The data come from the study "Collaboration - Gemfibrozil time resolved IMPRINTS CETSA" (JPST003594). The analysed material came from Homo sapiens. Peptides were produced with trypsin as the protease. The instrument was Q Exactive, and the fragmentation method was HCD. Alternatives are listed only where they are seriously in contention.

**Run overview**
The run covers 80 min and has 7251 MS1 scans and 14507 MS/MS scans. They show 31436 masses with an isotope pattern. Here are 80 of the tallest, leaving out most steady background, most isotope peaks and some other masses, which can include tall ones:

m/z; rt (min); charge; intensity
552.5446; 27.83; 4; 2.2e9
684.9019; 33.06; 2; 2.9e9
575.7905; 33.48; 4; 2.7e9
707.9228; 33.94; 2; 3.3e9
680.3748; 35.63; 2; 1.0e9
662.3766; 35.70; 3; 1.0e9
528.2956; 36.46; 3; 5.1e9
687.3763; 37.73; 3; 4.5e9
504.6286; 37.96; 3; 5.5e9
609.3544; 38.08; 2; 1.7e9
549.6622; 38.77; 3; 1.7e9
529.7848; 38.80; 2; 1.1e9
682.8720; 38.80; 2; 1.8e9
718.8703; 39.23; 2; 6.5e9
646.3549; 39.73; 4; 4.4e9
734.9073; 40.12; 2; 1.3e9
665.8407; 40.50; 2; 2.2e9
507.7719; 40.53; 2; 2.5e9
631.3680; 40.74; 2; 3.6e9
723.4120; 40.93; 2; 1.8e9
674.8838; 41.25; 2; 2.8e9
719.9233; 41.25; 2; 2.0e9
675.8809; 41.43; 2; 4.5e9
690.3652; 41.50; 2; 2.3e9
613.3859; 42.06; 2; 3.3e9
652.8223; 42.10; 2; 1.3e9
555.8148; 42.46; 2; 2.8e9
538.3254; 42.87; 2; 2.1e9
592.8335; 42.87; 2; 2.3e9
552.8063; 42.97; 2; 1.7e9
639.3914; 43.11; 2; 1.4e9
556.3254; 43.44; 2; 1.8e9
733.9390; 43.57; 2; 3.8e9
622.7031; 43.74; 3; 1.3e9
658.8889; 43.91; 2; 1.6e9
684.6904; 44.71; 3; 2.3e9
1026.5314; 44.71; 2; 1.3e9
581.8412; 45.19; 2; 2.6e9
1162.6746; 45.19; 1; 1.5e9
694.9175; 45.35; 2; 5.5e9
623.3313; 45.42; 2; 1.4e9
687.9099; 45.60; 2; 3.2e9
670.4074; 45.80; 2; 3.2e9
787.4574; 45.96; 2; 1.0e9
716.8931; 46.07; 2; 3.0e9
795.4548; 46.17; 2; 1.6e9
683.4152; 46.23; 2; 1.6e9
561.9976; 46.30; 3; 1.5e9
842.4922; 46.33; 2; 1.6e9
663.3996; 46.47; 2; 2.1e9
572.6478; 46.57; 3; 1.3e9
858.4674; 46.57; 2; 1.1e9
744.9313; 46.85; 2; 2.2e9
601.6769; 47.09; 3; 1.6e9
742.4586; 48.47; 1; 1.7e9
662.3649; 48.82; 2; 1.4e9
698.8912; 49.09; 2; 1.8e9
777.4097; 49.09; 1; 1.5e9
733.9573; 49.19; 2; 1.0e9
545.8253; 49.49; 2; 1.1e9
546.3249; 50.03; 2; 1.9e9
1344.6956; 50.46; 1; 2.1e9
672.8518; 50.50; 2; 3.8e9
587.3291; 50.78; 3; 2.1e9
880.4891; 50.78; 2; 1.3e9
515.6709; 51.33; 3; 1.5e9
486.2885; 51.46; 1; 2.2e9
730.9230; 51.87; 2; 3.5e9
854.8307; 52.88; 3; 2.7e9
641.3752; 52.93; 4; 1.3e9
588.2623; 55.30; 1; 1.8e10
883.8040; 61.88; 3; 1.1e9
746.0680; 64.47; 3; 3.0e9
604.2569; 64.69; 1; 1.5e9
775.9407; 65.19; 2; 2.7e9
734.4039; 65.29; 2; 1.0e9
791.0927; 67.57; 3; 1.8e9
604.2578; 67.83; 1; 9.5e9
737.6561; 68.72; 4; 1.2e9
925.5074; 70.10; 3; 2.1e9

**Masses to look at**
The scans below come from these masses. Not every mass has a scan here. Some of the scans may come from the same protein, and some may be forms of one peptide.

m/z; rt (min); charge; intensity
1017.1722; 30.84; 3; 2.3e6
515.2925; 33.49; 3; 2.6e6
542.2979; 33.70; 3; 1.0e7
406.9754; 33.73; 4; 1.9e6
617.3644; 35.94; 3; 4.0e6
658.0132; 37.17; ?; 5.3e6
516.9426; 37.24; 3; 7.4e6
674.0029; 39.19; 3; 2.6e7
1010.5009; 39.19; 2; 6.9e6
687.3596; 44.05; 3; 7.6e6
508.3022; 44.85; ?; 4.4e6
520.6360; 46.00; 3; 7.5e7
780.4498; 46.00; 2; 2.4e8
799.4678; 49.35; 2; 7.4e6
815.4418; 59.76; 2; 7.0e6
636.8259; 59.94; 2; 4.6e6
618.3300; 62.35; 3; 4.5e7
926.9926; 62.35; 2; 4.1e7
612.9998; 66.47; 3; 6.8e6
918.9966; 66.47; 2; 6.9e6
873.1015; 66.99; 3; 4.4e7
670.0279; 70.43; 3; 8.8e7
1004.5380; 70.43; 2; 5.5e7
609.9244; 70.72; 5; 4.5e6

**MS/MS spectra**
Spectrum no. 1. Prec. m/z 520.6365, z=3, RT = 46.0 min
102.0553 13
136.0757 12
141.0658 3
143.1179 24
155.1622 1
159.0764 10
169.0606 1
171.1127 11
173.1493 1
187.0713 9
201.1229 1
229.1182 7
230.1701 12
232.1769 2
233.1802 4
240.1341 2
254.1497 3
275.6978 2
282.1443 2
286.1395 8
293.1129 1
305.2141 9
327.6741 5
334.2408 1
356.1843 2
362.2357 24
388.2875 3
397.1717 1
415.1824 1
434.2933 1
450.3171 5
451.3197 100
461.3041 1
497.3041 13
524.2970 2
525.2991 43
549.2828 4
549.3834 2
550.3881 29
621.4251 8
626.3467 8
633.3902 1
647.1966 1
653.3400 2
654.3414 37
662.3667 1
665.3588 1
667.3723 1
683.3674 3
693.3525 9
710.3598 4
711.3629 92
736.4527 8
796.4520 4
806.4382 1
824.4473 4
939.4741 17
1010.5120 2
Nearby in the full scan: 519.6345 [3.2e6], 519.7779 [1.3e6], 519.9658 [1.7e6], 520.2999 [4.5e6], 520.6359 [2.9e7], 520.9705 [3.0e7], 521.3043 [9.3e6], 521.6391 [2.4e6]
Best match: [+304.2071]-GYEGIDAVK[+304.2071] [99%]
Identified fragments:
- y1, 451.3197
- y2, 550.3881
- y2 2+, 275.6978
- y3, 621.4251
- y4, 736.4527
- b1, 362.2357
- b2, 525.2991
- b3, 654.3414
- b4, 711.3629
- b5, 824.4473
- b6, 939.4741
- b7, 1010.5120
- y1-NH3, 434.2933
- b4-H2O, 693.3525
- b5-H2O, 806.4382
- a1, 334.2408
- a2, 497.3041
- a3, 626.3467
- a4, 683.3674
- a5, 796.4520
- internal GI-CO, 143.1179
- internal EG-CO, 159.0764
- internal EG-H2O, 169.0606
- internal GI, 171.1127
- internal EG, 187.0713
- internal ID-CO, 201.1229
- internal ID, 229.1182
- internal GID, 286.1395
- internal YE, 293.1129
- internal EGID, 415.1824
- imm. E, 102.0553
- imm. Y, 136.0757
- tag ion, 305.2141

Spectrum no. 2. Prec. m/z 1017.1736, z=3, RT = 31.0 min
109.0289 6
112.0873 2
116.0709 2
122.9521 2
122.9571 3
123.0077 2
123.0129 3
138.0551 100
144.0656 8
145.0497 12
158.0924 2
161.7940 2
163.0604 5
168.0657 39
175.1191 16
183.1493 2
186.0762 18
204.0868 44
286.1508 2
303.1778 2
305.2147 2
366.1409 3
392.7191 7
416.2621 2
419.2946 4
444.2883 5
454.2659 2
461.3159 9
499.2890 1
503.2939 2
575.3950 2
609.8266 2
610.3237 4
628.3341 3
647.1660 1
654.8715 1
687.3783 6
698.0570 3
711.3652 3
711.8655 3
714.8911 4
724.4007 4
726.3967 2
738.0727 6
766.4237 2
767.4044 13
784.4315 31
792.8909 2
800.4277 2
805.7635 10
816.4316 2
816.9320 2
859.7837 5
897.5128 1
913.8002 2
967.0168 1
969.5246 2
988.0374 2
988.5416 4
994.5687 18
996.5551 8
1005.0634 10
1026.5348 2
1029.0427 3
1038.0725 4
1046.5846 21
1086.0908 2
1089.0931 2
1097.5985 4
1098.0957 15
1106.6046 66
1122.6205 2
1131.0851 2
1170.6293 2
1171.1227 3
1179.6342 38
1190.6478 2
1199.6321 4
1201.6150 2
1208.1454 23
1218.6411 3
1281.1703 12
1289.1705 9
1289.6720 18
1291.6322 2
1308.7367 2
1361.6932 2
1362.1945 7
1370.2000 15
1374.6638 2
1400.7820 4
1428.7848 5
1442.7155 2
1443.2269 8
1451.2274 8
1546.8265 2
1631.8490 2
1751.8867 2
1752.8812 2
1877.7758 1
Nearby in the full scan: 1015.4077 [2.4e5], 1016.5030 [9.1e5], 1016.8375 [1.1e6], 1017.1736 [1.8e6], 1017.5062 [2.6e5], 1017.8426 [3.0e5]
Best match: [+304.2071]-RPN[+1038.3751]QSQPLPPSSLQR isolated at M+2 [90%]
Identified fragments:
- y1, 175.1191
- y2, 303.1778
- y3, 416.2621
- y4, 503.2939
- y6, 687.3783
- y7, 784.4315
- y7 2+, 392.7191
- y8, 897.5128
- y9, 994.5687
- y10, 1122.6205
- b1, 461.3159
- y1-NH3, 158.0924
- y2-NH3, 286.1508
- y7-H2O, 766.4237
- y7-NH3, 767.4044
- ox HexNAc fragment, 138.0551
- ox HexNAc fragment, 144.0656
- ox HexNAc-2H2O, 168.0657
- ox HexNAc-H2O, 186.0762
- ox HexNAc, 204.0868
- ox HexHexNAc, 366.1409
- Y1 3+, 738.0727
- Y2 3+, 805.7635
- Y3 3+, 859.7837
- Y4 3+, 913.8002
- Y0 2+, 1005.0634
- Y1 2+, 1106.6046
- Y1+Fuc 2+, 1179.6342
- Y2 2+, 1208.1454
- Y2+Fuc 2+, 1281.1703
- Y3 2+, 1289.1705
- Y4 2+, 1370.2000
- Y5 2+, 1451.2274
- internal PPSSLQ, 610.3237
- imm. R-NH3, 112.0873
- tag ion, 305.2147
- Y3 2+ isotope, 1289.6720

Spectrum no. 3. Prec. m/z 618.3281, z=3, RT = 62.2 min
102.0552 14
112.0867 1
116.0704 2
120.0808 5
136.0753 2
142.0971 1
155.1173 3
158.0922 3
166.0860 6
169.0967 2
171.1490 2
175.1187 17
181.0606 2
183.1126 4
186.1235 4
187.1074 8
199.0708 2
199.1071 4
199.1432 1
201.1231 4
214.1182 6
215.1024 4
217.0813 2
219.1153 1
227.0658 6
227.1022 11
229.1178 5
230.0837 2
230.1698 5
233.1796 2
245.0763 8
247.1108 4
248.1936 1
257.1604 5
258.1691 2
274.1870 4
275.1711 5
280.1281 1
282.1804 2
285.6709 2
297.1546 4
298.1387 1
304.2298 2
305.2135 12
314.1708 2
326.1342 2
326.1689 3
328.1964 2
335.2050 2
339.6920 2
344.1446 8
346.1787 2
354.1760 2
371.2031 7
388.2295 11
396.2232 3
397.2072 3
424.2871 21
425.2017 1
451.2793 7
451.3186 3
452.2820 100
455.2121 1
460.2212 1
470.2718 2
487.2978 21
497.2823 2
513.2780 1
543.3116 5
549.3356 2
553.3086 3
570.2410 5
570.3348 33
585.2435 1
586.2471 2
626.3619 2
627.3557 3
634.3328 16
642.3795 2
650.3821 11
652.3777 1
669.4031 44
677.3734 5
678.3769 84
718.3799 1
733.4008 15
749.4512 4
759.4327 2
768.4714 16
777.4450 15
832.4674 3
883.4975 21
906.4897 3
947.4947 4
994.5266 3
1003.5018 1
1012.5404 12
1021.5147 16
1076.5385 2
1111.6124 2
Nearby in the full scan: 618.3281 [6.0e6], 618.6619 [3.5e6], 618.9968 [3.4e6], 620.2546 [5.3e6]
Best match: [+304.2071]-FPEVEDVVM[+15.9949]VNVR [90%]
Identified fragments:
- y1, 175.1187
- y2, 274.1870
- y3, 388.2295
- y4, 487.2978
- y5, 634.3328
- y6, 733.4008
- y7, 832.4674
- y8, 947.4947
- y9, 1076.5385
- b1, 452.2820
- b2, 549.3356
- b3, 678.3769
- b4, 777.4450
- b5, 906.4897
- b6, 1021.5147
- y1-NH3, 158.0922
- y2-NH3, 257.1604
- y3-NH3, 371.2031
- y4-NH3, 470.2718
- y5-CH4SO, 570.3348
- y6-CH4SO, 669.4031
- y7-CH4SO, 768.4714
- y8-CH4SO, 883.4975
- y9-CH4SO, 1012.5404
- y10-CH4SO, 1111.6124
- b4-H2O, 759.4327
- b6-H2O, 1003.5018
- a1, 424.2871
- a3, 650.3821
- a4, 749.4512
- internal VV-CO, 171.1490
- internal VN-CO, 186.1235
- internal DV-CO, 187.1074
- internal PE-CO, 199.1071
- internal VV, 199.1432
- internal EV-CO, 201.1231
- internal VN, 214.1182
- internal DV, 215.1024
- internal ED-CO, 217.0813
- internal VM[+15.9949]-CO, 219.1153
- internal ED-H2O, 227.0658
- internal PE, 227.1022
- internal EV, 229.1178
- internal ED, 245.0763
- internal VM[+15.9949], 247.1108
- internal DVV, 314.1708
- internal VED-H2O, 326.1342
- internal PEV, 326.1689
- internal VED, 344.1446
- internal VVM[+15.9949], 346.1787
- internal PEVE, 455.2121
- internal VM[+15.9949]VN, 460.2212
- internal PEVED, 570.2410
- imm. E, 102.0552
- imm. R-NH3, 112.0867
- imm. F, 120.0808
- tag ion, 305.2135

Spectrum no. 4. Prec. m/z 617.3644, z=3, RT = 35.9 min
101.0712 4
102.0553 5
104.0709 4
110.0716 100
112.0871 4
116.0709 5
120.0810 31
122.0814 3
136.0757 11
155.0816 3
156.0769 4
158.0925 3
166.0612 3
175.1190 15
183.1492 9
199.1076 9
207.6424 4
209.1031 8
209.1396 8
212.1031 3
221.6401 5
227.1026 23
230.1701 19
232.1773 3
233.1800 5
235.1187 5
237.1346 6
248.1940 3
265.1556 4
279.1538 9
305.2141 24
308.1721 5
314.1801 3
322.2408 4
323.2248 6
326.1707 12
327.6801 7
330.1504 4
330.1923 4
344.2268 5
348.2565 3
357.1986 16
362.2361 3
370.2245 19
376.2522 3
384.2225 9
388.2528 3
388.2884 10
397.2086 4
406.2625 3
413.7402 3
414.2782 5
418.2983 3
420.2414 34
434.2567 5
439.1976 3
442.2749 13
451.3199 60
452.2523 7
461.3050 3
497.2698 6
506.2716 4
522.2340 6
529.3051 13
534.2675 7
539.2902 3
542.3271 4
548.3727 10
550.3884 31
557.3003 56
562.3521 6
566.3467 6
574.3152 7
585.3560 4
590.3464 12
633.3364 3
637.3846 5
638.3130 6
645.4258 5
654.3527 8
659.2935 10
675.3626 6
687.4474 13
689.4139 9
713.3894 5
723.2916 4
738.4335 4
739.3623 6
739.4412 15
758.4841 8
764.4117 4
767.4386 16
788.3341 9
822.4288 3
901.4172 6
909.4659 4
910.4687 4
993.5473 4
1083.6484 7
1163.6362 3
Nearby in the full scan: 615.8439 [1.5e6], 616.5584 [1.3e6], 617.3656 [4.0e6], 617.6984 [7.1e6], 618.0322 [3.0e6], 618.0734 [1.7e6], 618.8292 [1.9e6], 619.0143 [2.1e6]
Best match: [+304.2071]-DHPLPEVAHVK[+304.2071] [99%]
Identified fragments:
- y1, 451.3199
- y2, 550.3884
- y3, 687.4474
- y3 2+, 344.2268
- y4, 758.4841
- y7, 1083.6484
- y7 2+, 542.3271
- b1, 420.2414
- b2, 557.3003
- b2 2+, 279.1538
- b3, 654.3527
- b3 2+, 327.6801
- b4, 767.4386
- b4 2+, 384.2225
- b6 2+, 497.2698
- b8, 1163.6362
- b2-H2O, 539.2902
- a2, 529.3051
- a4, 739.4412
- internal PE-CO, 199.1076
- internal AH, 209.1031
- internal HV-CO, 209.1396
- internal PE, 227.1026
- internal HP, 235.1187
- internal HV, 237.1346
- internal VAH, 308.1721
- internal PEV, 326.1707
- internal PEVA, 397.2086
- internal PEVAH, 534.2675
- internal PEVAHV, 633.3364
- imm. E, 102.0553
- imm. H, 110.0716
- tag ion, 305.2141

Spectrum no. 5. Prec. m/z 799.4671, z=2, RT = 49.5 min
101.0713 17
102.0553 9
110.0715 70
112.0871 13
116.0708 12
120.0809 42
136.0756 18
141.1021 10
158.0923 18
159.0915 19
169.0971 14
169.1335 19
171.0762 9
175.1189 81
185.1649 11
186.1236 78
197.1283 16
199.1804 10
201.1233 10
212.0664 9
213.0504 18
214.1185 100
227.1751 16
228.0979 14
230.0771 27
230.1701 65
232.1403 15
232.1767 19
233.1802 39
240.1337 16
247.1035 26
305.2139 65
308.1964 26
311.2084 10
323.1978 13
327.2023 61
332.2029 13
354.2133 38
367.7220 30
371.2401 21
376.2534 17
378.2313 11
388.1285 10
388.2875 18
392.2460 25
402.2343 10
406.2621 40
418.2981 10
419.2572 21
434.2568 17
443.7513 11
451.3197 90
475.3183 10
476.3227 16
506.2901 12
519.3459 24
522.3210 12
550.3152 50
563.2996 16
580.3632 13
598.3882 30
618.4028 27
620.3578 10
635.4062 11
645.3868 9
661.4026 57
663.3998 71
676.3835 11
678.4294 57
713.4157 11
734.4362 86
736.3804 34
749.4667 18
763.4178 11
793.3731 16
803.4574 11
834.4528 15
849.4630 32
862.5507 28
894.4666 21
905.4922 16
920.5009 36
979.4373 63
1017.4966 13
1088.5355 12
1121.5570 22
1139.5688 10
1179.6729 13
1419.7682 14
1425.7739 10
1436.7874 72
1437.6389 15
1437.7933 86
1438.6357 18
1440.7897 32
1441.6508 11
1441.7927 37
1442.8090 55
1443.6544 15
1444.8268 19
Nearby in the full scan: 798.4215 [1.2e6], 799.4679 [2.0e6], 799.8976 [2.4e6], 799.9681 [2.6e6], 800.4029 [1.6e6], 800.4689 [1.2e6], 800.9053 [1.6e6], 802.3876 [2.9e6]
Best match: [+304.2071]-NSTELAPPLPVR [99%]
Identified fragments:
- y1, 175.1189
- y3, 371.2401
- y6, 678.4294
- y7, 749.4667
- y8, 862.5507
- y11, 1179.6729
- b1, 419.2572
- b2, 506.2901
- b4, 736.3804
- b5, 849.4630
- b6, 920.5009
- y1-NH3, 158.0923
- y3-NH3, 354.2133
- y6-NH3, 661.4026
- imm. E, 102.0553
- imm. R-NH3, 112.0871
- tag ion, 305.2139

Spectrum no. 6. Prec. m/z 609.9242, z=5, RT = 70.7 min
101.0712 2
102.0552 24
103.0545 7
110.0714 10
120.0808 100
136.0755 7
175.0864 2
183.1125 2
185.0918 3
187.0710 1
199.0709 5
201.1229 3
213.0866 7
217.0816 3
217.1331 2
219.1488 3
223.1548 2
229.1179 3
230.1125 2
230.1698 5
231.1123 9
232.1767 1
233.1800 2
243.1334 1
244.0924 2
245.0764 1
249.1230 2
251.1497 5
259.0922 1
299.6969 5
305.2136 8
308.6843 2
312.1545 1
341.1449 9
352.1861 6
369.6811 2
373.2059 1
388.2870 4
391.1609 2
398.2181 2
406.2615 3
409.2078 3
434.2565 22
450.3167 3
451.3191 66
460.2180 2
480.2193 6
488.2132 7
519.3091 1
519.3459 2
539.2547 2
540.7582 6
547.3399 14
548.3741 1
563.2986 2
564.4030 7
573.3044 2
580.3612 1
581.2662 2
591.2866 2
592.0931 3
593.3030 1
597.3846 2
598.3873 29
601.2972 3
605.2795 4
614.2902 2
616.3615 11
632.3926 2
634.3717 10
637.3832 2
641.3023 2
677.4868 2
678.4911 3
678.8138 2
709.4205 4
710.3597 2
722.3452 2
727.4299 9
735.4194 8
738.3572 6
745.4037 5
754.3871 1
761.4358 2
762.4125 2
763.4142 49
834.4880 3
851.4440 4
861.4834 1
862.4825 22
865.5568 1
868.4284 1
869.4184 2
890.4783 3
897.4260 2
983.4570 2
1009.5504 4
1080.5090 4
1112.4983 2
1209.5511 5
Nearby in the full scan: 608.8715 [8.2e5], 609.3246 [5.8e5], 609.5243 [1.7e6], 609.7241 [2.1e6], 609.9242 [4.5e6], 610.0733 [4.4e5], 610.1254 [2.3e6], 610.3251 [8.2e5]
Best match: [+304.2071]-EISEVFPDQFIHLGGDEVEFK[+304.2071] isolated at M+2 [90%]
Identified fragments:
- y1, 451.3191
- y2, 598.3873
- y2 2+, 299.6969
- y3, 727.4299
- b1, 434.2565
- b2, 547.3399
- b3, 634.3717
- b4, 763.4142
- b5, 862.4825
- b6, 1009.5504
- y3-H2O, 709.4205
- b3-H2O, 616.3615
- b4-H2O, 745.4037
- a1, 406.2615
- a2, 519.3459
- a4, 735.4194
- a5, 834.4880
- internal IS-H2O, 183.1125
- internal PD-CO, 185.0918
- internal SE-H2O, 199.0709
- internal IS, 201.1229
- internal PD, 213.0866
- internal SE, 217.0816
- internal IH-CO, 223.1548
- internal EV, 229.1179
- internal DQ, 244.0924
- internal DE, 245.0764
- internal IH, 251.1497
- internal PDQ, 341.1449
- internal DQF, 391.1609
- internal FIH, 398.2181
- internal FPDQ, 488.2132
- internal PDQFI, 601.2972
- internal PDQFIH, 738.3572
- imm. Q, 101.0712
- imm. E, 102.0552
- imm. H, 110.0714
- imm. F, 120.0808
- tag ion, 305.2136

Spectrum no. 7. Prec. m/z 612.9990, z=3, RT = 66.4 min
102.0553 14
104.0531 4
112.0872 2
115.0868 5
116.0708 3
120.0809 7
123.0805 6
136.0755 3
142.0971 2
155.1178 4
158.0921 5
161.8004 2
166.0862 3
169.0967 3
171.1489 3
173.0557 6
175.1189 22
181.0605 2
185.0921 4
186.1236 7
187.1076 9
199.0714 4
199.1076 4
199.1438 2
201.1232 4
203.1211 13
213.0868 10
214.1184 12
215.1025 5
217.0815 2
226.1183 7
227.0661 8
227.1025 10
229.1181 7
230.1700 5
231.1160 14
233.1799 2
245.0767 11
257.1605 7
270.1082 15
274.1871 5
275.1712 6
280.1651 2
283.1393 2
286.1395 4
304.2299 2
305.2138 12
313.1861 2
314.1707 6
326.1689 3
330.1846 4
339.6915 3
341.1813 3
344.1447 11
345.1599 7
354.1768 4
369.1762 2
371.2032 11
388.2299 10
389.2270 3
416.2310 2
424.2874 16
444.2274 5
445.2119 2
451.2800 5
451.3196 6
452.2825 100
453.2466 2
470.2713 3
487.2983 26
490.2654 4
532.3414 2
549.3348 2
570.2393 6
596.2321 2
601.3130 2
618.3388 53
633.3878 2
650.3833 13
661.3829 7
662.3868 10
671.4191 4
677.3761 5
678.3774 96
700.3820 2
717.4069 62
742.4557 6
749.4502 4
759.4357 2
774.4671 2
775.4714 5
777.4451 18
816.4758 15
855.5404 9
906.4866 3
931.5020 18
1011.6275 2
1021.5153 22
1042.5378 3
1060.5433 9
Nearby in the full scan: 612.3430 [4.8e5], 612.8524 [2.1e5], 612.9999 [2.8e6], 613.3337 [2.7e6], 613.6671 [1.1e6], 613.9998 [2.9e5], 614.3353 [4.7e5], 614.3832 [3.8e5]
Relative to scan 3, this peptide measures about 15.99 Da lighter. Shared peaks include scan 3's b3, b4, b5, b6, y1, y2, y3 and y4. Moved by the same mass: that scan's y5 to 618.3388, y6 to 717.4069, y7 to 816.4758, y8 to 931.5020, y9 to 1060.5433.
Best match: [+304.2071]-FPEVEDVVMVNVR [99%]
Identified fragments:
- y1, 175.1189
- y2, 274.1871
- y3, 388.2299
- y4, 487.2983
- y5, 618.3388
- y6, 717.4069
- y7, 816.4758
- y8, 931.5020
- y9, 1060.5433
- b1, 452.2825
- b2, 549.3348
- b3, 678.3774
- b4, 777.4451
- b5, 906.4866
- b6, 1021.5153
- y1-NH3, 158.0921
- y2-NH3, 257.1605
- y3-NH3, 371.2032
- y4-NH3, 470.2713
- y5-NH3, 601.3130
- y6-NH3, 700.3820
- y9-H2O, 1042.5378
- b4-H2O, 759.4357
- a1, 424.2874
- a3, 650.3833
- a4, 749.4502
- internal VV-CO, 171.1489
- internal VN-CO, 186.1236
- internal DV-CO, 187.1076
- internal PE-CO, 199.1076
- internal VV, 199.1438
- internal EV-CO, 201.1232
- internal VM-CO, 203.1211
- internal VN, 214.1184
- internal DV, 215.1025
- internal ED-CO, 217.0815
- internal ED-H2O, 227.0661
- internal PE, 227.1025
- internal EV, 229.1181
- internal VM, 231.1160
- internal ED, 245.0767
- internal VNV, 313.1861
- internal DVV, 314.1707
- internal PEV, 326.1689
- internal VVM, 330.1846
- internal VED, 344.1447
- internal MVN, 345.1599
- internal VMVN, 444.2274
- internal DVVM, 445.2119
- internal PEVED, 570.2393
- imm. E, 102.0553
- imm. M, 104.0531
- imm. R-NH3, 112.0872
- imm. F, 120.0809
- tag ion, 305.2138

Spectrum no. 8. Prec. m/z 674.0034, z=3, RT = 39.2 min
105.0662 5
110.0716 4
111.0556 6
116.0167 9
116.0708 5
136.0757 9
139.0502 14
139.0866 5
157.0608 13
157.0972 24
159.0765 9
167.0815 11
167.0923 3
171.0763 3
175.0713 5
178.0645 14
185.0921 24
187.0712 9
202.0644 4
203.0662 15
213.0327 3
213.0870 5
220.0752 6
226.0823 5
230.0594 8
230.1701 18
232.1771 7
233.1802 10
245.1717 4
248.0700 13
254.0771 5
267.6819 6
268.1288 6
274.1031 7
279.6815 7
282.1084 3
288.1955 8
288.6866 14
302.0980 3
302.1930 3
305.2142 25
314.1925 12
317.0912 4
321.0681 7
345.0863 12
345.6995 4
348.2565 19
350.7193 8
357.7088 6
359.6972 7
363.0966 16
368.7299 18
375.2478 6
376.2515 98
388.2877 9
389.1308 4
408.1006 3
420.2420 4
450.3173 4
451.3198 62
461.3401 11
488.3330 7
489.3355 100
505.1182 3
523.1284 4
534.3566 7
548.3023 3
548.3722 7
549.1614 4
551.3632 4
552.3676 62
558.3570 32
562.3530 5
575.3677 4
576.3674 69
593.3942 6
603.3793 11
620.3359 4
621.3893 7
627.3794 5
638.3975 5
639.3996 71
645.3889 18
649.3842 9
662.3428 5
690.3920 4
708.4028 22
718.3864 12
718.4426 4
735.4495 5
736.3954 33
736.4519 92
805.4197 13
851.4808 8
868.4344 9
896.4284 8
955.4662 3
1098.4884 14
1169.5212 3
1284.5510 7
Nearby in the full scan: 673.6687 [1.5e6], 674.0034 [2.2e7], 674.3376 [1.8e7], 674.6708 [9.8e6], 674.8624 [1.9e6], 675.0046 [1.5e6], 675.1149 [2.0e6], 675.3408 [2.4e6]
Best match: [+304.2071]-ALSC[+57.0215]C[+57.0215]SDADPSTK[+304.2071] [99%]
Identified fragments:
- y1, 451.3198
- y2, 552.3676
- y3, 639.3996
- y4, 736.4519
- y4 2+, 368.7299
- y5, 851.4808
- b1, 376.2515
- b2, 489.3355
- b3, 576.3674
- b4, 736.3954
- b5, 896.4284
- b7, 1098.4884
- b8, 1169.5212
- b9, 1284.5510
- y2-H2O, 534.3566
- y2-H2O 2+, 267.6819
- y3-H2O, 621.3893
- y4-H2O, 718.4426
- b3-H2O, 558.3570
- b4-H2O, 718.3864
- a1, 348.2565
- a2, 461.3401
- a3, 548.3722
- a4, 708.4028
- a5, 868.4344
- internal PS-CO, 157.0972
- internal DA-CO, 159.0765
- internal PS-H2O, 167.0815
- internal SD-CO, 175.0713
- internal PS, 185.0921
- internal DA, 187.0712
- internal SD, 203.0662
- internal DP, 213.0870
- internal SC[+57.0215]-CO, 220.0752
- internal SC[+57.0215]-H2O, 230.0594
- internal SC[+57.0215], 248.0700
- internal SDA, 274.1031
- internal DAD, 302.0980
- internal C[+57.0215]C[+57.0215], 321.0681
- internal C[+57.0215]SD-H2O, 345.0863
- internal C[+57.0215]SD, 363.0966
- internal SDAD, 389.1308
- internal SC[+57.0215]C[+57.0215], 408.1006
- internal C[+57.0215]C[+57.0215]SD, 523.1284
- tag ion, 305.2142

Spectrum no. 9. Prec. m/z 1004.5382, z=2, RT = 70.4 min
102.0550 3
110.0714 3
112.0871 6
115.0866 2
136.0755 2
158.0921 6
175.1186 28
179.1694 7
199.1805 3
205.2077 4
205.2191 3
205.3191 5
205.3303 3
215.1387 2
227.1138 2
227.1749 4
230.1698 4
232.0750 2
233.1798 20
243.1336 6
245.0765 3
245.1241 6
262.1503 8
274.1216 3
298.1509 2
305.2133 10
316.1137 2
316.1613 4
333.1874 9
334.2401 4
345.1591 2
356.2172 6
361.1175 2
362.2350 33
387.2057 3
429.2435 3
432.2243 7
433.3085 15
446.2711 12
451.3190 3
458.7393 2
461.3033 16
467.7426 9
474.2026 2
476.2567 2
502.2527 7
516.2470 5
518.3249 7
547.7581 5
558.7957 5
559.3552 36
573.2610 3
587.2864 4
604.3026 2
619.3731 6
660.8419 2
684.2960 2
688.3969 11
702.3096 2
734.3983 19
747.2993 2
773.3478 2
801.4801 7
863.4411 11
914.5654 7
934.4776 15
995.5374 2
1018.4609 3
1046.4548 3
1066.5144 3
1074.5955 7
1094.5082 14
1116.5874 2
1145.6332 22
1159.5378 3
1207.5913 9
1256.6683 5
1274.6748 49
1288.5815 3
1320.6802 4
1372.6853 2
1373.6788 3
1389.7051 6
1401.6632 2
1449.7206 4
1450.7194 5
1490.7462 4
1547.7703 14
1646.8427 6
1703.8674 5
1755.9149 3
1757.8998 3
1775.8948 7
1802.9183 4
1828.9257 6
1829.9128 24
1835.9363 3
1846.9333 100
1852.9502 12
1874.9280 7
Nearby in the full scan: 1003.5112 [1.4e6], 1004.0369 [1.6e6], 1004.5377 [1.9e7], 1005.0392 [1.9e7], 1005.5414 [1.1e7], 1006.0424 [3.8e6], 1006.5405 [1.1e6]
Best match: [+304.2071]-GVGTDEAC[+57.0215]LIEILASR [99%]
Identified fragments:
- y1, 175.1186
- y2, 262.1503
- y3, 333.1874
- y4, 446.2711
- y5, 559.3552
- y6, 688.3969
- y7, 801.4801
- y8, 914.5654
- y9, 1074.5955
- y10, 1145.6332
- y11, 1274.6748
- y12, 1389.7051
- y13, 1490.7462
- y14, 1547.7703
- y15, 1646.8427
- b1, 362.2350
- b2, 461.3033
- b3, 518.3249
- b4, 619.3731
- b5, 734.3983
- b6, 863.4411
- b7, 934.4776
- b8, 1094.5082
- b9, 1207.5913
- b10, 1320.6802
- b11, 1449.7206
- y1-NH3, 158.0921
- y2-NH3, 245.1241
- y3-NH3, 316.1613
- y4-NH3, 429.2435
- y11-H2O, 1256.6683
- y12-NH3, 1372.6853
- a1, 334.2401
- a2, 433.3085
- a8, 1066.5144
- prec-H2O 2+, 995.5374
- internal LI-CO, 199.1805
- internal IE-CO, 215.1387
- internal LI, 227.1749
- internal AC[+57.0215], 232.0750
- internal IE, 243.1336
- internal DE, 245.0765
- internal C[+57.0215]L, 274.1216
- internal DEA, 316.1137
- internal AC[+57.0215]L, 345.1591
- internal LIE, 356.2172
- internal EAC[+57.0215], 361.1175
- internal C[+57.0215]LI, 387.2057
- internal EAC[+57.0215]L, 474.2026
- internal C[+57.0215]LIE, 516.2470
- imm. E, 102.0550
- imm. R-NH3, 112.0871
- tag ion, 305.2133
- y12-NH3 isotope, 1373.6788
- b11 isotope, 1450.7194

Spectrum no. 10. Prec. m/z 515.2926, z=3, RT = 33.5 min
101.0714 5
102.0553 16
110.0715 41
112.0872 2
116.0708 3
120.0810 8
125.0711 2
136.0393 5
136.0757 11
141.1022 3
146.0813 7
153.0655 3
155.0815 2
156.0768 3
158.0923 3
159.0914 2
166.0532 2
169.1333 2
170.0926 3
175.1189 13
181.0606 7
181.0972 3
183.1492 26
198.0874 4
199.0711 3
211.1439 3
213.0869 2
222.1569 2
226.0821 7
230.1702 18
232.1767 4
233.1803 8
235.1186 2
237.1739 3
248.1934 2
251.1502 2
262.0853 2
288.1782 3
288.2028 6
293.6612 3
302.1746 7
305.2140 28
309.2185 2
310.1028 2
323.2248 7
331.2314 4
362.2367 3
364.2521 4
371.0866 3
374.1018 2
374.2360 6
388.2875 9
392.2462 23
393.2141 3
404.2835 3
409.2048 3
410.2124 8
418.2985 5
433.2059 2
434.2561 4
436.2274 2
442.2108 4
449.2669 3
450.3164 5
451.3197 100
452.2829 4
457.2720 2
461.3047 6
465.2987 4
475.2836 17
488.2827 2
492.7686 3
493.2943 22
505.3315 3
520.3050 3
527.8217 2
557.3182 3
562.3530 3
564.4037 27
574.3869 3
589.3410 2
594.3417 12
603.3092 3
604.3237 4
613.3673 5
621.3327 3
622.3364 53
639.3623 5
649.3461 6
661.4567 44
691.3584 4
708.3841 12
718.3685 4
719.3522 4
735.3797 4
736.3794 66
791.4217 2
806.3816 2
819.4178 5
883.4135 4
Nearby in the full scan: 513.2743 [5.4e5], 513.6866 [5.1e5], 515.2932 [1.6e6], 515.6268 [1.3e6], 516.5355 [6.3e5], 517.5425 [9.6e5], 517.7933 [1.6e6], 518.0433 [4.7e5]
Best match: [+304.2071]-STENM[+15.9949]PIK[+304.2071] [99%]
Identified fragments:
- y1, 451.3197
- y2, 564.4037
- y3, 661.4567
- y3 2+, 331.2314
- b1, 392.2462
- b2, 493.2943
- b3, 622.3364
- b4, 736.3794
- b5, 883.4135
- b2-H2O, 475.2836
- b3-H2O, 604.3237
- b4-H2O, 718.3685
- b4-NH3, 719.3522
- b5-CH4SO, 819.4178
- a1, 364.2521
- a2, 465.2987
- a3, 594.3417
- a4, 708.3841
- internal PI-CO, 183.1492
- internal PI, 211.1439
- internal NM[+15.9949], 262.0853
- imm. E, 102.0553
- tag ion, 305.2140

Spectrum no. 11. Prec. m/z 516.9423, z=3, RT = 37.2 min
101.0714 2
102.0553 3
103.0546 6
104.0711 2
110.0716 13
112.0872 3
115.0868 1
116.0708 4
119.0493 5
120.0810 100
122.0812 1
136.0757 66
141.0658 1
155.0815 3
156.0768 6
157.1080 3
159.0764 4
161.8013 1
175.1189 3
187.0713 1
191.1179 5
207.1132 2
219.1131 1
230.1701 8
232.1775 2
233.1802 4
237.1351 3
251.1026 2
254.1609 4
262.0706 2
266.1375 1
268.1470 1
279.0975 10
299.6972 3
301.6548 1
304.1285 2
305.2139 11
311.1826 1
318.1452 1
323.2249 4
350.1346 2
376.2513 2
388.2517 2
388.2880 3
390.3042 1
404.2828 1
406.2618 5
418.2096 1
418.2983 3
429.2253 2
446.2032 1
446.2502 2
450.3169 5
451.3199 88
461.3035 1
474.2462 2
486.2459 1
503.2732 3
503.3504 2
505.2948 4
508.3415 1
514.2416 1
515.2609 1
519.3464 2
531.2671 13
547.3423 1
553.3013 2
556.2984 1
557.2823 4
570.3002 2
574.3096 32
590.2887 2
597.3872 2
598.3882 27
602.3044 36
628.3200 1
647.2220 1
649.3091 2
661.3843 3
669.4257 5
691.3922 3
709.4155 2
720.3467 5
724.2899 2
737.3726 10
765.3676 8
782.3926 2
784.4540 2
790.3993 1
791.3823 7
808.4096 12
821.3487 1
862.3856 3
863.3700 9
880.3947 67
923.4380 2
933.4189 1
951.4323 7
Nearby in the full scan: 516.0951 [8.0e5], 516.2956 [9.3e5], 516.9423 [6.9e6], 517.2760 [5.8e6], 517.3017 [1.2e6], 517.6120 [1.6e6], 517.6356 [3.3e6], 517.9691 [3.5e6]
Best match: RPGYGAYDAFK[+304.2071] [99%]
Identified fragments:
- y1, 451.3199
- y2, 598.3882
- y2 2+, 299.6972
- y3, 669.4257
- y4, 784.4540
- b2, 254.1609
- b3, 311.1826
- b4, 474.2462
- b5, 531.2671
- b5 2+, 266.1375
- b6, 602.3044
- b6 2+, 301.6548
- b7, 765.3676
- b8, 880.3947
- b9, 951.4323
- b2-NH3, 237.1351
- b5-NH3, 514.2416
- b8-H2O, 862.3856
- b8-NH3, 863.3700
- b9-H2O, 933.4189
- a4, 446.2502
- a5, 503.2732
- a6, 574.3096
- a7, 737.3726
- a9, 923.4380
- internal PG, 155.0815
- internal DA-CO, 159.0764
- internal DA, 187.0713
- internal AF-CO, 191.1179
- internal AF, 219.1131
- internal YD-CO, 251.1026
- internal YD, 279.0975
- internal PGY, 318.1452
- internal AYD, 350.1346
- internal PGYGA, 446.2032
- imm. R-NH3, 112.0872
- imm. F, 120.0810
- imm. Y, 136.0757
- tag ion, 305.2139

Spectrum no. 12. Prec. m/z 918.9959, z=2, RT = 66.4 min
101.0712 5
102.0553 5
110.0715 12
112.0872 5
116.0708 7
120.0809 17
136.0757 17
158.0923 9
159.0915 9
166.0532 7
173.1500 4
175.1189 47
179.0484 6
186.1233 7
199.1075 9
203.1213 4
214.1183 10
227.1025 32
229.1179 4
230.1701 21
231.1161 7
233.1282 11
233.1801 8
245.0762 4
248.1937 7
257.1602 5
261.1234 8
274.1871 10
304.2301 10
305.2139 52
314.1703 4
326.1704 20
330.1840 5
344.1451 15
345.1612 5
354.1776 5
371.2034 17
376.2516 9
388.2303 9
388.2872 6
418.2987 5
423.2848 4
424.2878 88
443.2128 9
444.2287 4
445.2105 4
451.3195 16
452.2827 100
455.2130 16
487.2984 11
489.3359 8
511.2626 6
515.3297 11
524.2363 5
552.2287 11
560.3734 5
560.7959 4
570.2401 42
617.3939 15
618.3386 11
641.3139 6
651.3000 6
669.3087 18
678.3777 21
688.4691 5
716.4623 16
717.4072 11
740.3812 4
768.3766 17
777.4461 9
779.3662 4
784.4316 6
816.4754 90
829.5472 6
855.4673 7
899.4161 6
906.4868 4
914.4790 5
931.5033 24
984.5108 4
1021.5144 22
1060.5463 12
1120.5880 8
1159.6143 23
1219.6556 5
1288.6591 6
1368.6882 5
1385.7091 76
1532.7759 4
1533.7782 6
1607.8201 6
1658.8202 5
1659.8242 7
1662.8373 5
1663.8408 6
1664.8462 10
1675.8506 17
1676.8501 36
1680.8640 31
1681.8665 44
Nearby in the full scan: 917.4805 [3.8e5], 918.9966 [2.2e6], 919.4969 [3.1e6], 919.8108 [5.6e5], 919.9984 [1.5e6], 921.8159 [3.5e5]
Same neutral mass as scan 7, in a different charge state and at about the same time. The peaks in common include that scan's y2, y3, y4, y5, y6, y7, y8 and y9.
Best match: [+304.2071]-FPEVEDVVMVNVR [99%]
Identified fragments:
- y1, 175.1189
- y2, 274.1871
- y3, 388.2303
- y4, 487.2984
- y5, 618.3386
- y6, 717.4072
- y7, 816.4754
- y8, 931.5033
- y9, 1060.5463
- y10, 1159.6143
- y11, 1288.6591
- y12, 1385.7091
- b1, 452.2827
- b3, 678.3777
- b4, 777.4461
- b5, 906.4868
- b6, 1021.5144
- b7, 1120.5880
- b8, 1219.6556
- y1-NH3, 158.0923
- y2-NH3, 257.1602
- y3-NH3, 371.2034
- y8-NH3, 914.4790
- y12-NH3, 1368.6882
- a1, 424.2878
- internal VN-CO, 186.1233
- internal PE-CO, 199.1075
- internal VM-CO, 203.1213
- internal VN, 214.1183
- internal PE, 227.1025
- internal EV, 229.1179
- internal VM, 231.1161
- internal ED, 245.0762
- internal DVV, 314.1703
- internal PEV, 326.1704
- internal VVM, 330.1840
- internal VED, 344.1451
- internal MVN, 345.1612
- internal VEDV, 443.2128
- internal VMVN, 444.2287
- internal DVVM, 445.2105
- internal PEVE, 455.2130
- internal PEVED, 570.2401
- internal PEVEDV, 669.3087
- imm. E, 102.0553
- imm. R-NH3, 112.0872
- imm. F, 120.0809
- tag ion, 305.2139

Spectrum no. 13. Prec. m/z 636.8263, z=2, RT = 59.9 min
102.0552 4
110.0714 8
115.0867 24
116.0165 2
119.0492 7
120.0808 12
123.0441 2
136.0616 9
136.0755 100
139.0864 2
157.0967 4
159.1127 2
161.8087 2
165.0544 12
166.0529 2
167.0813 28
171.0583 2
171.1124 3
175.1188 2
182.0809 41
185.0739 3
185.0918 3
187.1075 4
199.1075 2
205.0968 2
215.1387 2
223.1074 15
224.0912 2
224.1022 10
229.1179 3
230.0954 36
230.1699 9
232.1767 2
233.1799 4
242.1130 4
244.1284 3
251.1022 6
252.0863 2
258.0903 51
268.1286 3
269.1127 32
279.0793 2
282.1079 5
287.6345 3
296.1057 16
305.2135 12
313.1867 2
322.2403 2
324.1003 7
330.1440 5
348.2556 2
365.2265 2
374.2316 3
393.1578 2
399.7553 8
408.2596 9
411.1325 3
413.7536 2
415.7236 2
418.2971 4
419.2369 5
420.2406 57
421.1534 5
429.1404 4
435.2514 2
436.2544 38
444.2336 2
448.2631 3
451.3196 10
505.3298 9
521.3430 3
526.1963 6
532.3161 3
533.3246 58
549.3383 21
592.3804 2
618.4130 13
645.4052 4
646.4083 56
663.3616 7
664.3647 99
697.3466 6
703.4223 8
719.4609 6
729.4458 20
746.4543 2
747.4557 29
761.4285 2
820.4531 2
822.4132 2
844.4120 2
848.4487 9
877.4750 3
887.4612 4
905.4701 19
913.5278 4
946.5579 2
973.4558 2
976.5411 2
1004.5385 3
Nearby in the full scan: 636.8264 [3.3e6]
Best match: [+304.2071]-DLLTPC[+57.0215]YS [99%]
Identified fragments:
- y2, 269.1127
- y3, 429.1404
- y4, 526.1963
- b1, 420.2406
- b2, 533.3246
- b3, 646.4083
- b4, 747.4557
- b6, 1004.5385
- y2-H2O, 251.1022
- y3-H2O, 411.1325
- b4-H2O, 729.4458
- a2, 505.3298
- a3, 618.4130
- a4, 719.4609
- a6, 976.5411
- internal PC[+57.0215]Y, 421.1534
- imm. Y, 136.0755
- tag ion, 305.2135

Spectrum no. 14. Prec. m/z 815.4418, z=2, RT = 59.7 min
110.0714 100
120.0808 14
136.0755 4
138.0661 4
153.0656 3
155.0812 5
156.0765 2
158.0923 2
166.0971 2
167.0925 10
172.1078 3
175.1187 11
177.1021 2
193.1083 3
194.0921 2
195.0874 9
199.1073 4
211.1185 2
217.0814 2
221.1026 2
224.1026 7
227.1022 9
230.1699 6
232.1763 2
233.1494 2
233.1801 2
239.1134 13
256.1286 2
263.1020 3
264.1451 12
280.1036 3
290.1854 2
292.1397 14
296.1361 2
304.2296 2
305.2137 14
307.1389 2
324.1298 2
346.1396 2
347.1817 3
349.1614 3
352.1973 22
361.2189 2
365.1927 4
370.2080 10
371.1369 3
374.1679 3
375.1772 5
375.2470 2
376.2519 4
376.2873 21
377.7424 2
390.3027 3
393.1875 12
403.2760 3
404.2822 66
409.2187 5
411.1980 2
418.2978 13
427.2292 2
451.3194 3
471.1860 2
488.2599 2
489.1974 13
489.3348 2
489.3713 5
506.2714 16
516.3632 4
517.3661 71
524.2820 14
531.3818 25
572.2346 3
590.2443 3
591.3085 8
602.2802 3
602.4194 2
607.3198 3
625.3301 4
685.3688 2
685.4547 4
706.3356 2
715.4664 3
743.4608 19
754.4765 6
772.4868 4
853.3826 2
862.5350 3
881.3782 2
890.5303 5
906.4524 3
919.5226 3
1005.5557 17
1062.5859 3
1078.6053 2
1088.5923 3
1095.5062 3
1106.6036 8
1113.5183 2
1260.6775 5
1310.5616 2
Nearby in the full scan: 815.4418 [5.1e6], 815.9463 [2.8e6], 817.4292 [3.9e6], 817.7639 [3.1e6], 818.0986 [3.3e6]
Best match: [+304.2071]-VLPEFDTPGHTL [99%]
Identified fragments:
- y2, 233.1494
- y3, 370.2080
- y4, 427.2292
- y5, 524.2820
- y6, 625.3301
- y10, 1113.5183
- b1, 404.2822
- b2, 517.3661
- b4, 743.4608
- b5, 890.5303
- b6, 1005.5557
- b7, 1106.6036
- b9, 1260.6775
- y3-H2O, 352.1973
- y4-H2O, 409.2187
- y5-H2O, 506.2714
- y6-H2O, 607.3198
- y10-H2O, 1095.5062
- b7-H2O, 1088.5923
- a1, 376.2873
- a2, 489.3713
- a4, 715.4664
- a5, 862.5350
- a7, 1078.6053
- internal PG, 155.0812
- internal GH-CO, 167.0925
- internal GH, 195.0874
- internal TP, 199.1073
- internal HT-CO, 211.1185
- internal DT, 217.0814
- internal HT-H2O, 221.1026
- internal PE, 227.1022
- internal HT, 239.1134
- internal TPG, 256.1286
- internal FD, 263.1020
- internal PGH, 292.1397
- internal GHT, 296.1361
- internal PEF, 374.1679
- internal TPGH, 393.1875
- internal PEFD, 489.1974
- internal PEFDT, 590.2443
- imm. H, 110.0714
- imm. F, 120.0808
- tag ion, 305.2137

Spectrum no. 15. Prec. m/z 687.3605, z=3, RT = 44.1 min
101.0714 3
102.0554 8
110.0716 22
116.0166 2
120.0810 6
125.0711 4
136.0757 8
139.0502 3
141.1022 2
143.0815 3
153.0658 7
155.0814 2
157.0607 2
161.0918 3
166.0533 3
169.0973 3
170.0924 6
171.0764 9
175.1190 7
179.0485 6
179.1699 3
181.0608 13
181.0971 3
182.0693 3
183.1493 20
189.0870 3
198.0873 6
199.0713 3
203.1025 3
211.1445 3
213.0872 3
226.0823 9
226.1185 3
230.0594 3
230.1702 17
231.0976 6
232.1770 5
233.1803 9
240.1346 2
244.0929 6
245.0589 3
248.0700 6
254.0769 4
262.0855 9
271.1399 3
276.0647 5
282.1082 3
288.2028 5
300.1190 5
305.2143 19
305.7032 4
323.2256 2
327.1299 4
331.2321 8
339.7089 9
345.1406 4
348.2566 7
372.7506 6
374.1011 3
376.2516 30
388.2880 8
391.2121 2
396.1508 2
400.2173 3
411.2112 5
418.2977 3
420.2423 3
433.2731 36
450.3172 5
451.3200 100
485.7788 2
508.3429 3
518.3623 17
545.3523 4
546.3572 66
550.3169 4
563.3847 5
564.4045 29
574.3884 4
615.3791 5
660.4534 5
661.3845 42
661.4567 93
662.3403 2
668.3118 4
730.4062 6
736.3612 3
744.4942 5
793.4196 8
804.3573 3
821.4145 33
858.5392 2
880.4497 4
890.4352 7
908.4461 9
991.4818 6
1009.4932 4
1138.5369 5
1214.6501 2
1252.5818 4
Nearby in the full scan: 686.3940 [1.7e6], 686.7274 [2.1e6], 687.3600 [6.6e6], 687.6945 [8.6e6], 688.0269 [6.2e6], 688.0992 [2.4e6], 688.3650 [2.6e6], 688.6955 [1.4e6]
Against scan 10, the neutral mass is about 516.20 Da heavier. The peaks in common include that scan's y1, y2, y3 and y3 2+. Shifted by that mass: scan 10's b1 to 908.4461 (b6 here), b2 to 1009.4932 (b7 here), b3 to 1138.5369 (b8 here), b4 to 1252.5818 (b9 here).
Best match: [+304.2071]-AGLN[+0.9840]C[+57.0215]STENM[+15.9949]PIK[+304.2071] [99%]
Identified fragments:
- y1, 451.3200
- y2, 564.4045
- y3, 661.4567
- y3 2+, 331.2321
- b1, 376.2516
- b2, 433.2731
- b3, 546.3572
- b4, 661.3845
- b5, 821.4145
- b6, 908.4461
- b7, 1009.4932
- b8, 1138.5369
- b9, 1252.5818
- y4-CH4SO, 744.4942
- y5-CH4SO, 858.5392
- b6-H2O, 890.4352
- b7-H2O, 991.4818
- a1, 348.2566
- a3, 518.3623
- a5, 793.4196
- a6, 880.4497
- internal ST-CO, 161.0918
- internal ST-H2O, 171.0764
- internal PI-CO, 183.1493
- internal ST, 189.0870
- internal TE-CO, 203.1025
- internal PI, 211.1445
- internal TE-H2O, 213.0872
- internal EN-H2O, 226.0823
- internal C[+57.0215]S-H2O, 230.0594
- internal TE, 231.0976
- internal EN, 244.0929
- internal C[+57.0215]S, 248.0700
- internal NM[+15.9949], 262.0855
- internal N[+0.9840]C[+57.0215], 276.0647
- internal TEN-H2O, 327.1299
- internal TEN, 345.1406
- imm. E, 102.0554
- tag ion, 305.2143

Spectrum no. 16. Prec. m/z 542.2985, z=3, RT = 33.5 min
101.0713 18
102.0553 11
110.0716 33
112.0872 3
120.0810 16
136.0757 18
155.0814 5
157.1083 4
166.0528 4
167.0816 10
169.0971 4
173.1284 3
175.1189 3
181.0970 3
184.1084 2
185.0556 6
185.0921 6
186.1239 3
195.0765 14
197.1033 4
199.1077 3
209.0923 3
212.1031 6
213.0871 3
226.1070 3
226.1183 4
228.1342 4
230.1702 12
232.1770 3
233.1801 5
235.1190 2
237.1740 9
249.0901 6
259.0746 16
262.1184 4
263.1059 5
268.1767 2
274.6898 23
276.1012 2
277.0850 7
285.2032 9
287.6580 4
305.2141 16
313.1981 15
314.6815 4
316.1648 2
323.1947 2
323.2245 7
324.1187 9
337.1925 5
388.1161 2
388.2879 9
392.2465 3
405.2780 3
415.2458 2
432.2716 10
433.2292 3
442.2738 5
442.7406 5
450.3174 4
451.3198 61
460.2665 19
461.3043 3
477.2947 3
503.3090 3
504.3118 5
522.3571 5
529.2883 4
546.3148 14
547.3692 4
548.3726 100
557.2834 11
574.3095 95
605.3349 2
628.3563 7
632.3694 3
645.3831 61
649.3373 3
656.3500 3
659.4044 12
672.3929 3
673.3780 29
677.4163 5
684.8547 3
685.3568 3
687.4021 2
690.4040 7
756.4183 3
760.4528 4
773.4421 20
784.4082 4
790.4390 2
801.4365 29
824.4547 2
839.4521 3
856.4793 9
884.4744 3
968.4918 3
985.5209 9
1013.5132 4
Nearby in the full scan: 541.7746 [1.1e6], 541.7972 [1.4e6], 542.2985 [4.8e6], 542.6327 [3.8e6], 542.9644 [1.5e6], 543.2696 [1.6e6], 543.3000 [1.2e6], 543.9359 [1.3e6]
Best match: RGVFNVQM[+15.9949]EPK[+304.2071] [99%]
Identified fragments:
- y1, 451.3198
- y2, 548.3726
- y2 2+, 274.6898
- y3, 677.4163
- y4, 824.4547
- b3, 313.1981
- b4, 460.2665
- b5, 574.3095
- b5 2+, 287.6580
- b6, 673.3780
- b6 2+, 337.1925
- b7, 801.4365
- y3-H2O, 659.4044
- y4-CH4SO, 760.4528
- b2-NH3, 197.1033
- b5-NH3, 557.2834
- b6-NH3, 656.3500
- b7-NH3, 784.4082
- b8-CH4SO, 884.4744
- b9-CH4SO, 1013.5132
- a3, 285.2032
- a4, 432.2716
- a5, 546.3148
- a6, 645.3831
- a7, 773.4421
- internal VQ, 228.1342
- internal M[+15.9949]E-CO, 249.0901
- internal M[+15.9949]E-H2O, 259.0746
- internal FN, 262.1184
- internal QM[+15.9949], 276.1012
- internal M[+15.9949]E, 277.0850
- imm. Q, 101.0713
- imm. E, 102.0553
- imm. R-NH3, 112.0872
- imm. F, 120.0810
- tag ion, 305.2141

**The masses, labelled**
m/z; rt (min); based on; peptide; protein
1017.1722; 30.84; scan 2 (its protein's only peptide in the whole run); [+304.2071]-RPN[+1038.3751]QSQPLPPSSLQR isolated at M+2; NCSTN (rests on one peptide)
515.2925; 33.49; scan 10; [+304.2071]-STENM[+15.9949]PIK[+304.2071]; EIF2S1
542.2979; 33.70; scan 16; RGVFNVQM[+15.9949]EPK[+304.2071]; EIF2S1
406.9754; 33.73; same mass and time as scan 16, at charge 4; RGVFNVQM[+15.9949]EPK[+304.2071]; EIF2S1
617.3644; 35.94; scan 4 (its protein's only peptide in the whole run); [+304.2071]-DHPLPEVAHVK[+304.2071]; COX4I1 (rests on one peptide)
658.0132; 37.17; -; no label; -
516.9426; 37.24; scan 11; RPGYGAYDAFK[+304.2071]; EIF2S1
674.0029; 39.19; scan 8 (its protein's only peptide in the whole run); [+304.2071]-ALSC[+57.0215]C[+57.0215]SDADPSTK[+304.2071]; GLO1 (rests on one peptide)
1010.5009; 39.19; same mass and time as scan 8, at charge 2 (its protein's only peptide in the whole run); [+304.2071]-ALSC[+57.0215]C[+57.0215]SDADPSTK[+304.2071]; GLO1 (rests on one peptide)
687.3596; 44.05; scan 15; [+304.2071]-AGLN[+0.9840]C[+57.0215]STENM[+15.9949]PIK[+304.2071]; EIF2S1
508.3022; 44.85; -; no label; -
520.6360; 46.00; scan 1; [+304.2071]-GYEGIDAVK[+304.2071]; EIF2S1
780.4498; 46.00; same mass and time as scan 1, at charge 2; [+304.2071]-GYEGIDAVK[+304.2071]; EIF2S1
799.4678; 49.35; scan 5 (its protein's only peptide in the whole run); [+304.2071]-NSTELAPPLPVR; DOCK5 (rests on one peptide)
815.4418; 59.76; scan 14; [+304.2071]-VLPEFDTPGHTL; HEXB
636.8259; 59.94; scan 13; [+304.2071]-DLLTPC[+57.0215]YS; HEXB
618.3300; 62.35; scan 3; [+304.2071]-FPEVEDVVM[+15.9949]VNVR; EIF2S1
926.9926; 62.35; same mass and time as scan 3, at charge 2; [+304.2071]-FPEVEDVVM[+15.9949]VNVR; EIF2S1
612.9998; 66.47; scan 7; [+304.2071]-FPEVEDVVMVNVR; EIF2S1
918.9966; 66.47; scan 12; [+304.2071]-FPEVEDVVMVNVR; EIF2S1
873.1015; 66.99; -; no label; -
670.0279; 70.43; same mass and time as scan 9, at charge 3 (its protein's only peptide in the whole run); [+304.2071]-GVGTDEAC[+57.0215]LIEILASR; ANXA11 (rests on one peptide)
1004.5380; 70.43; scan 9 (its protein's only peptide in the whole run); [+304.2071]-GVGTDEAC[+57.0215]LIEILASR; ANXA11 (rests on one peptide)
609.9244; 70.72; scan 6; [+304.2071]-EISEVFPDQFIHLGGDEVEFK[+304.2071] isolated at M+2; HEXB

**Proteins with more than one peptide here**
- Scans 1, 3, 7, 10, 11, 12, 15 and 16: 6 peptides of Eukaryotic translation initiation factor 2 subunit 1 (EIF2S1, P05198). These scans cover residues 13-25, 144-154, 201-209, 214-226 and 266-276 of its 315 residues.
- Scans 6, 13 and 14: 3 peptides of Beta-hexosaminidase subunit beta (HEXB, P07686). These scans cover residues 285-296, 304-311 and 339-359 of its 556 residues.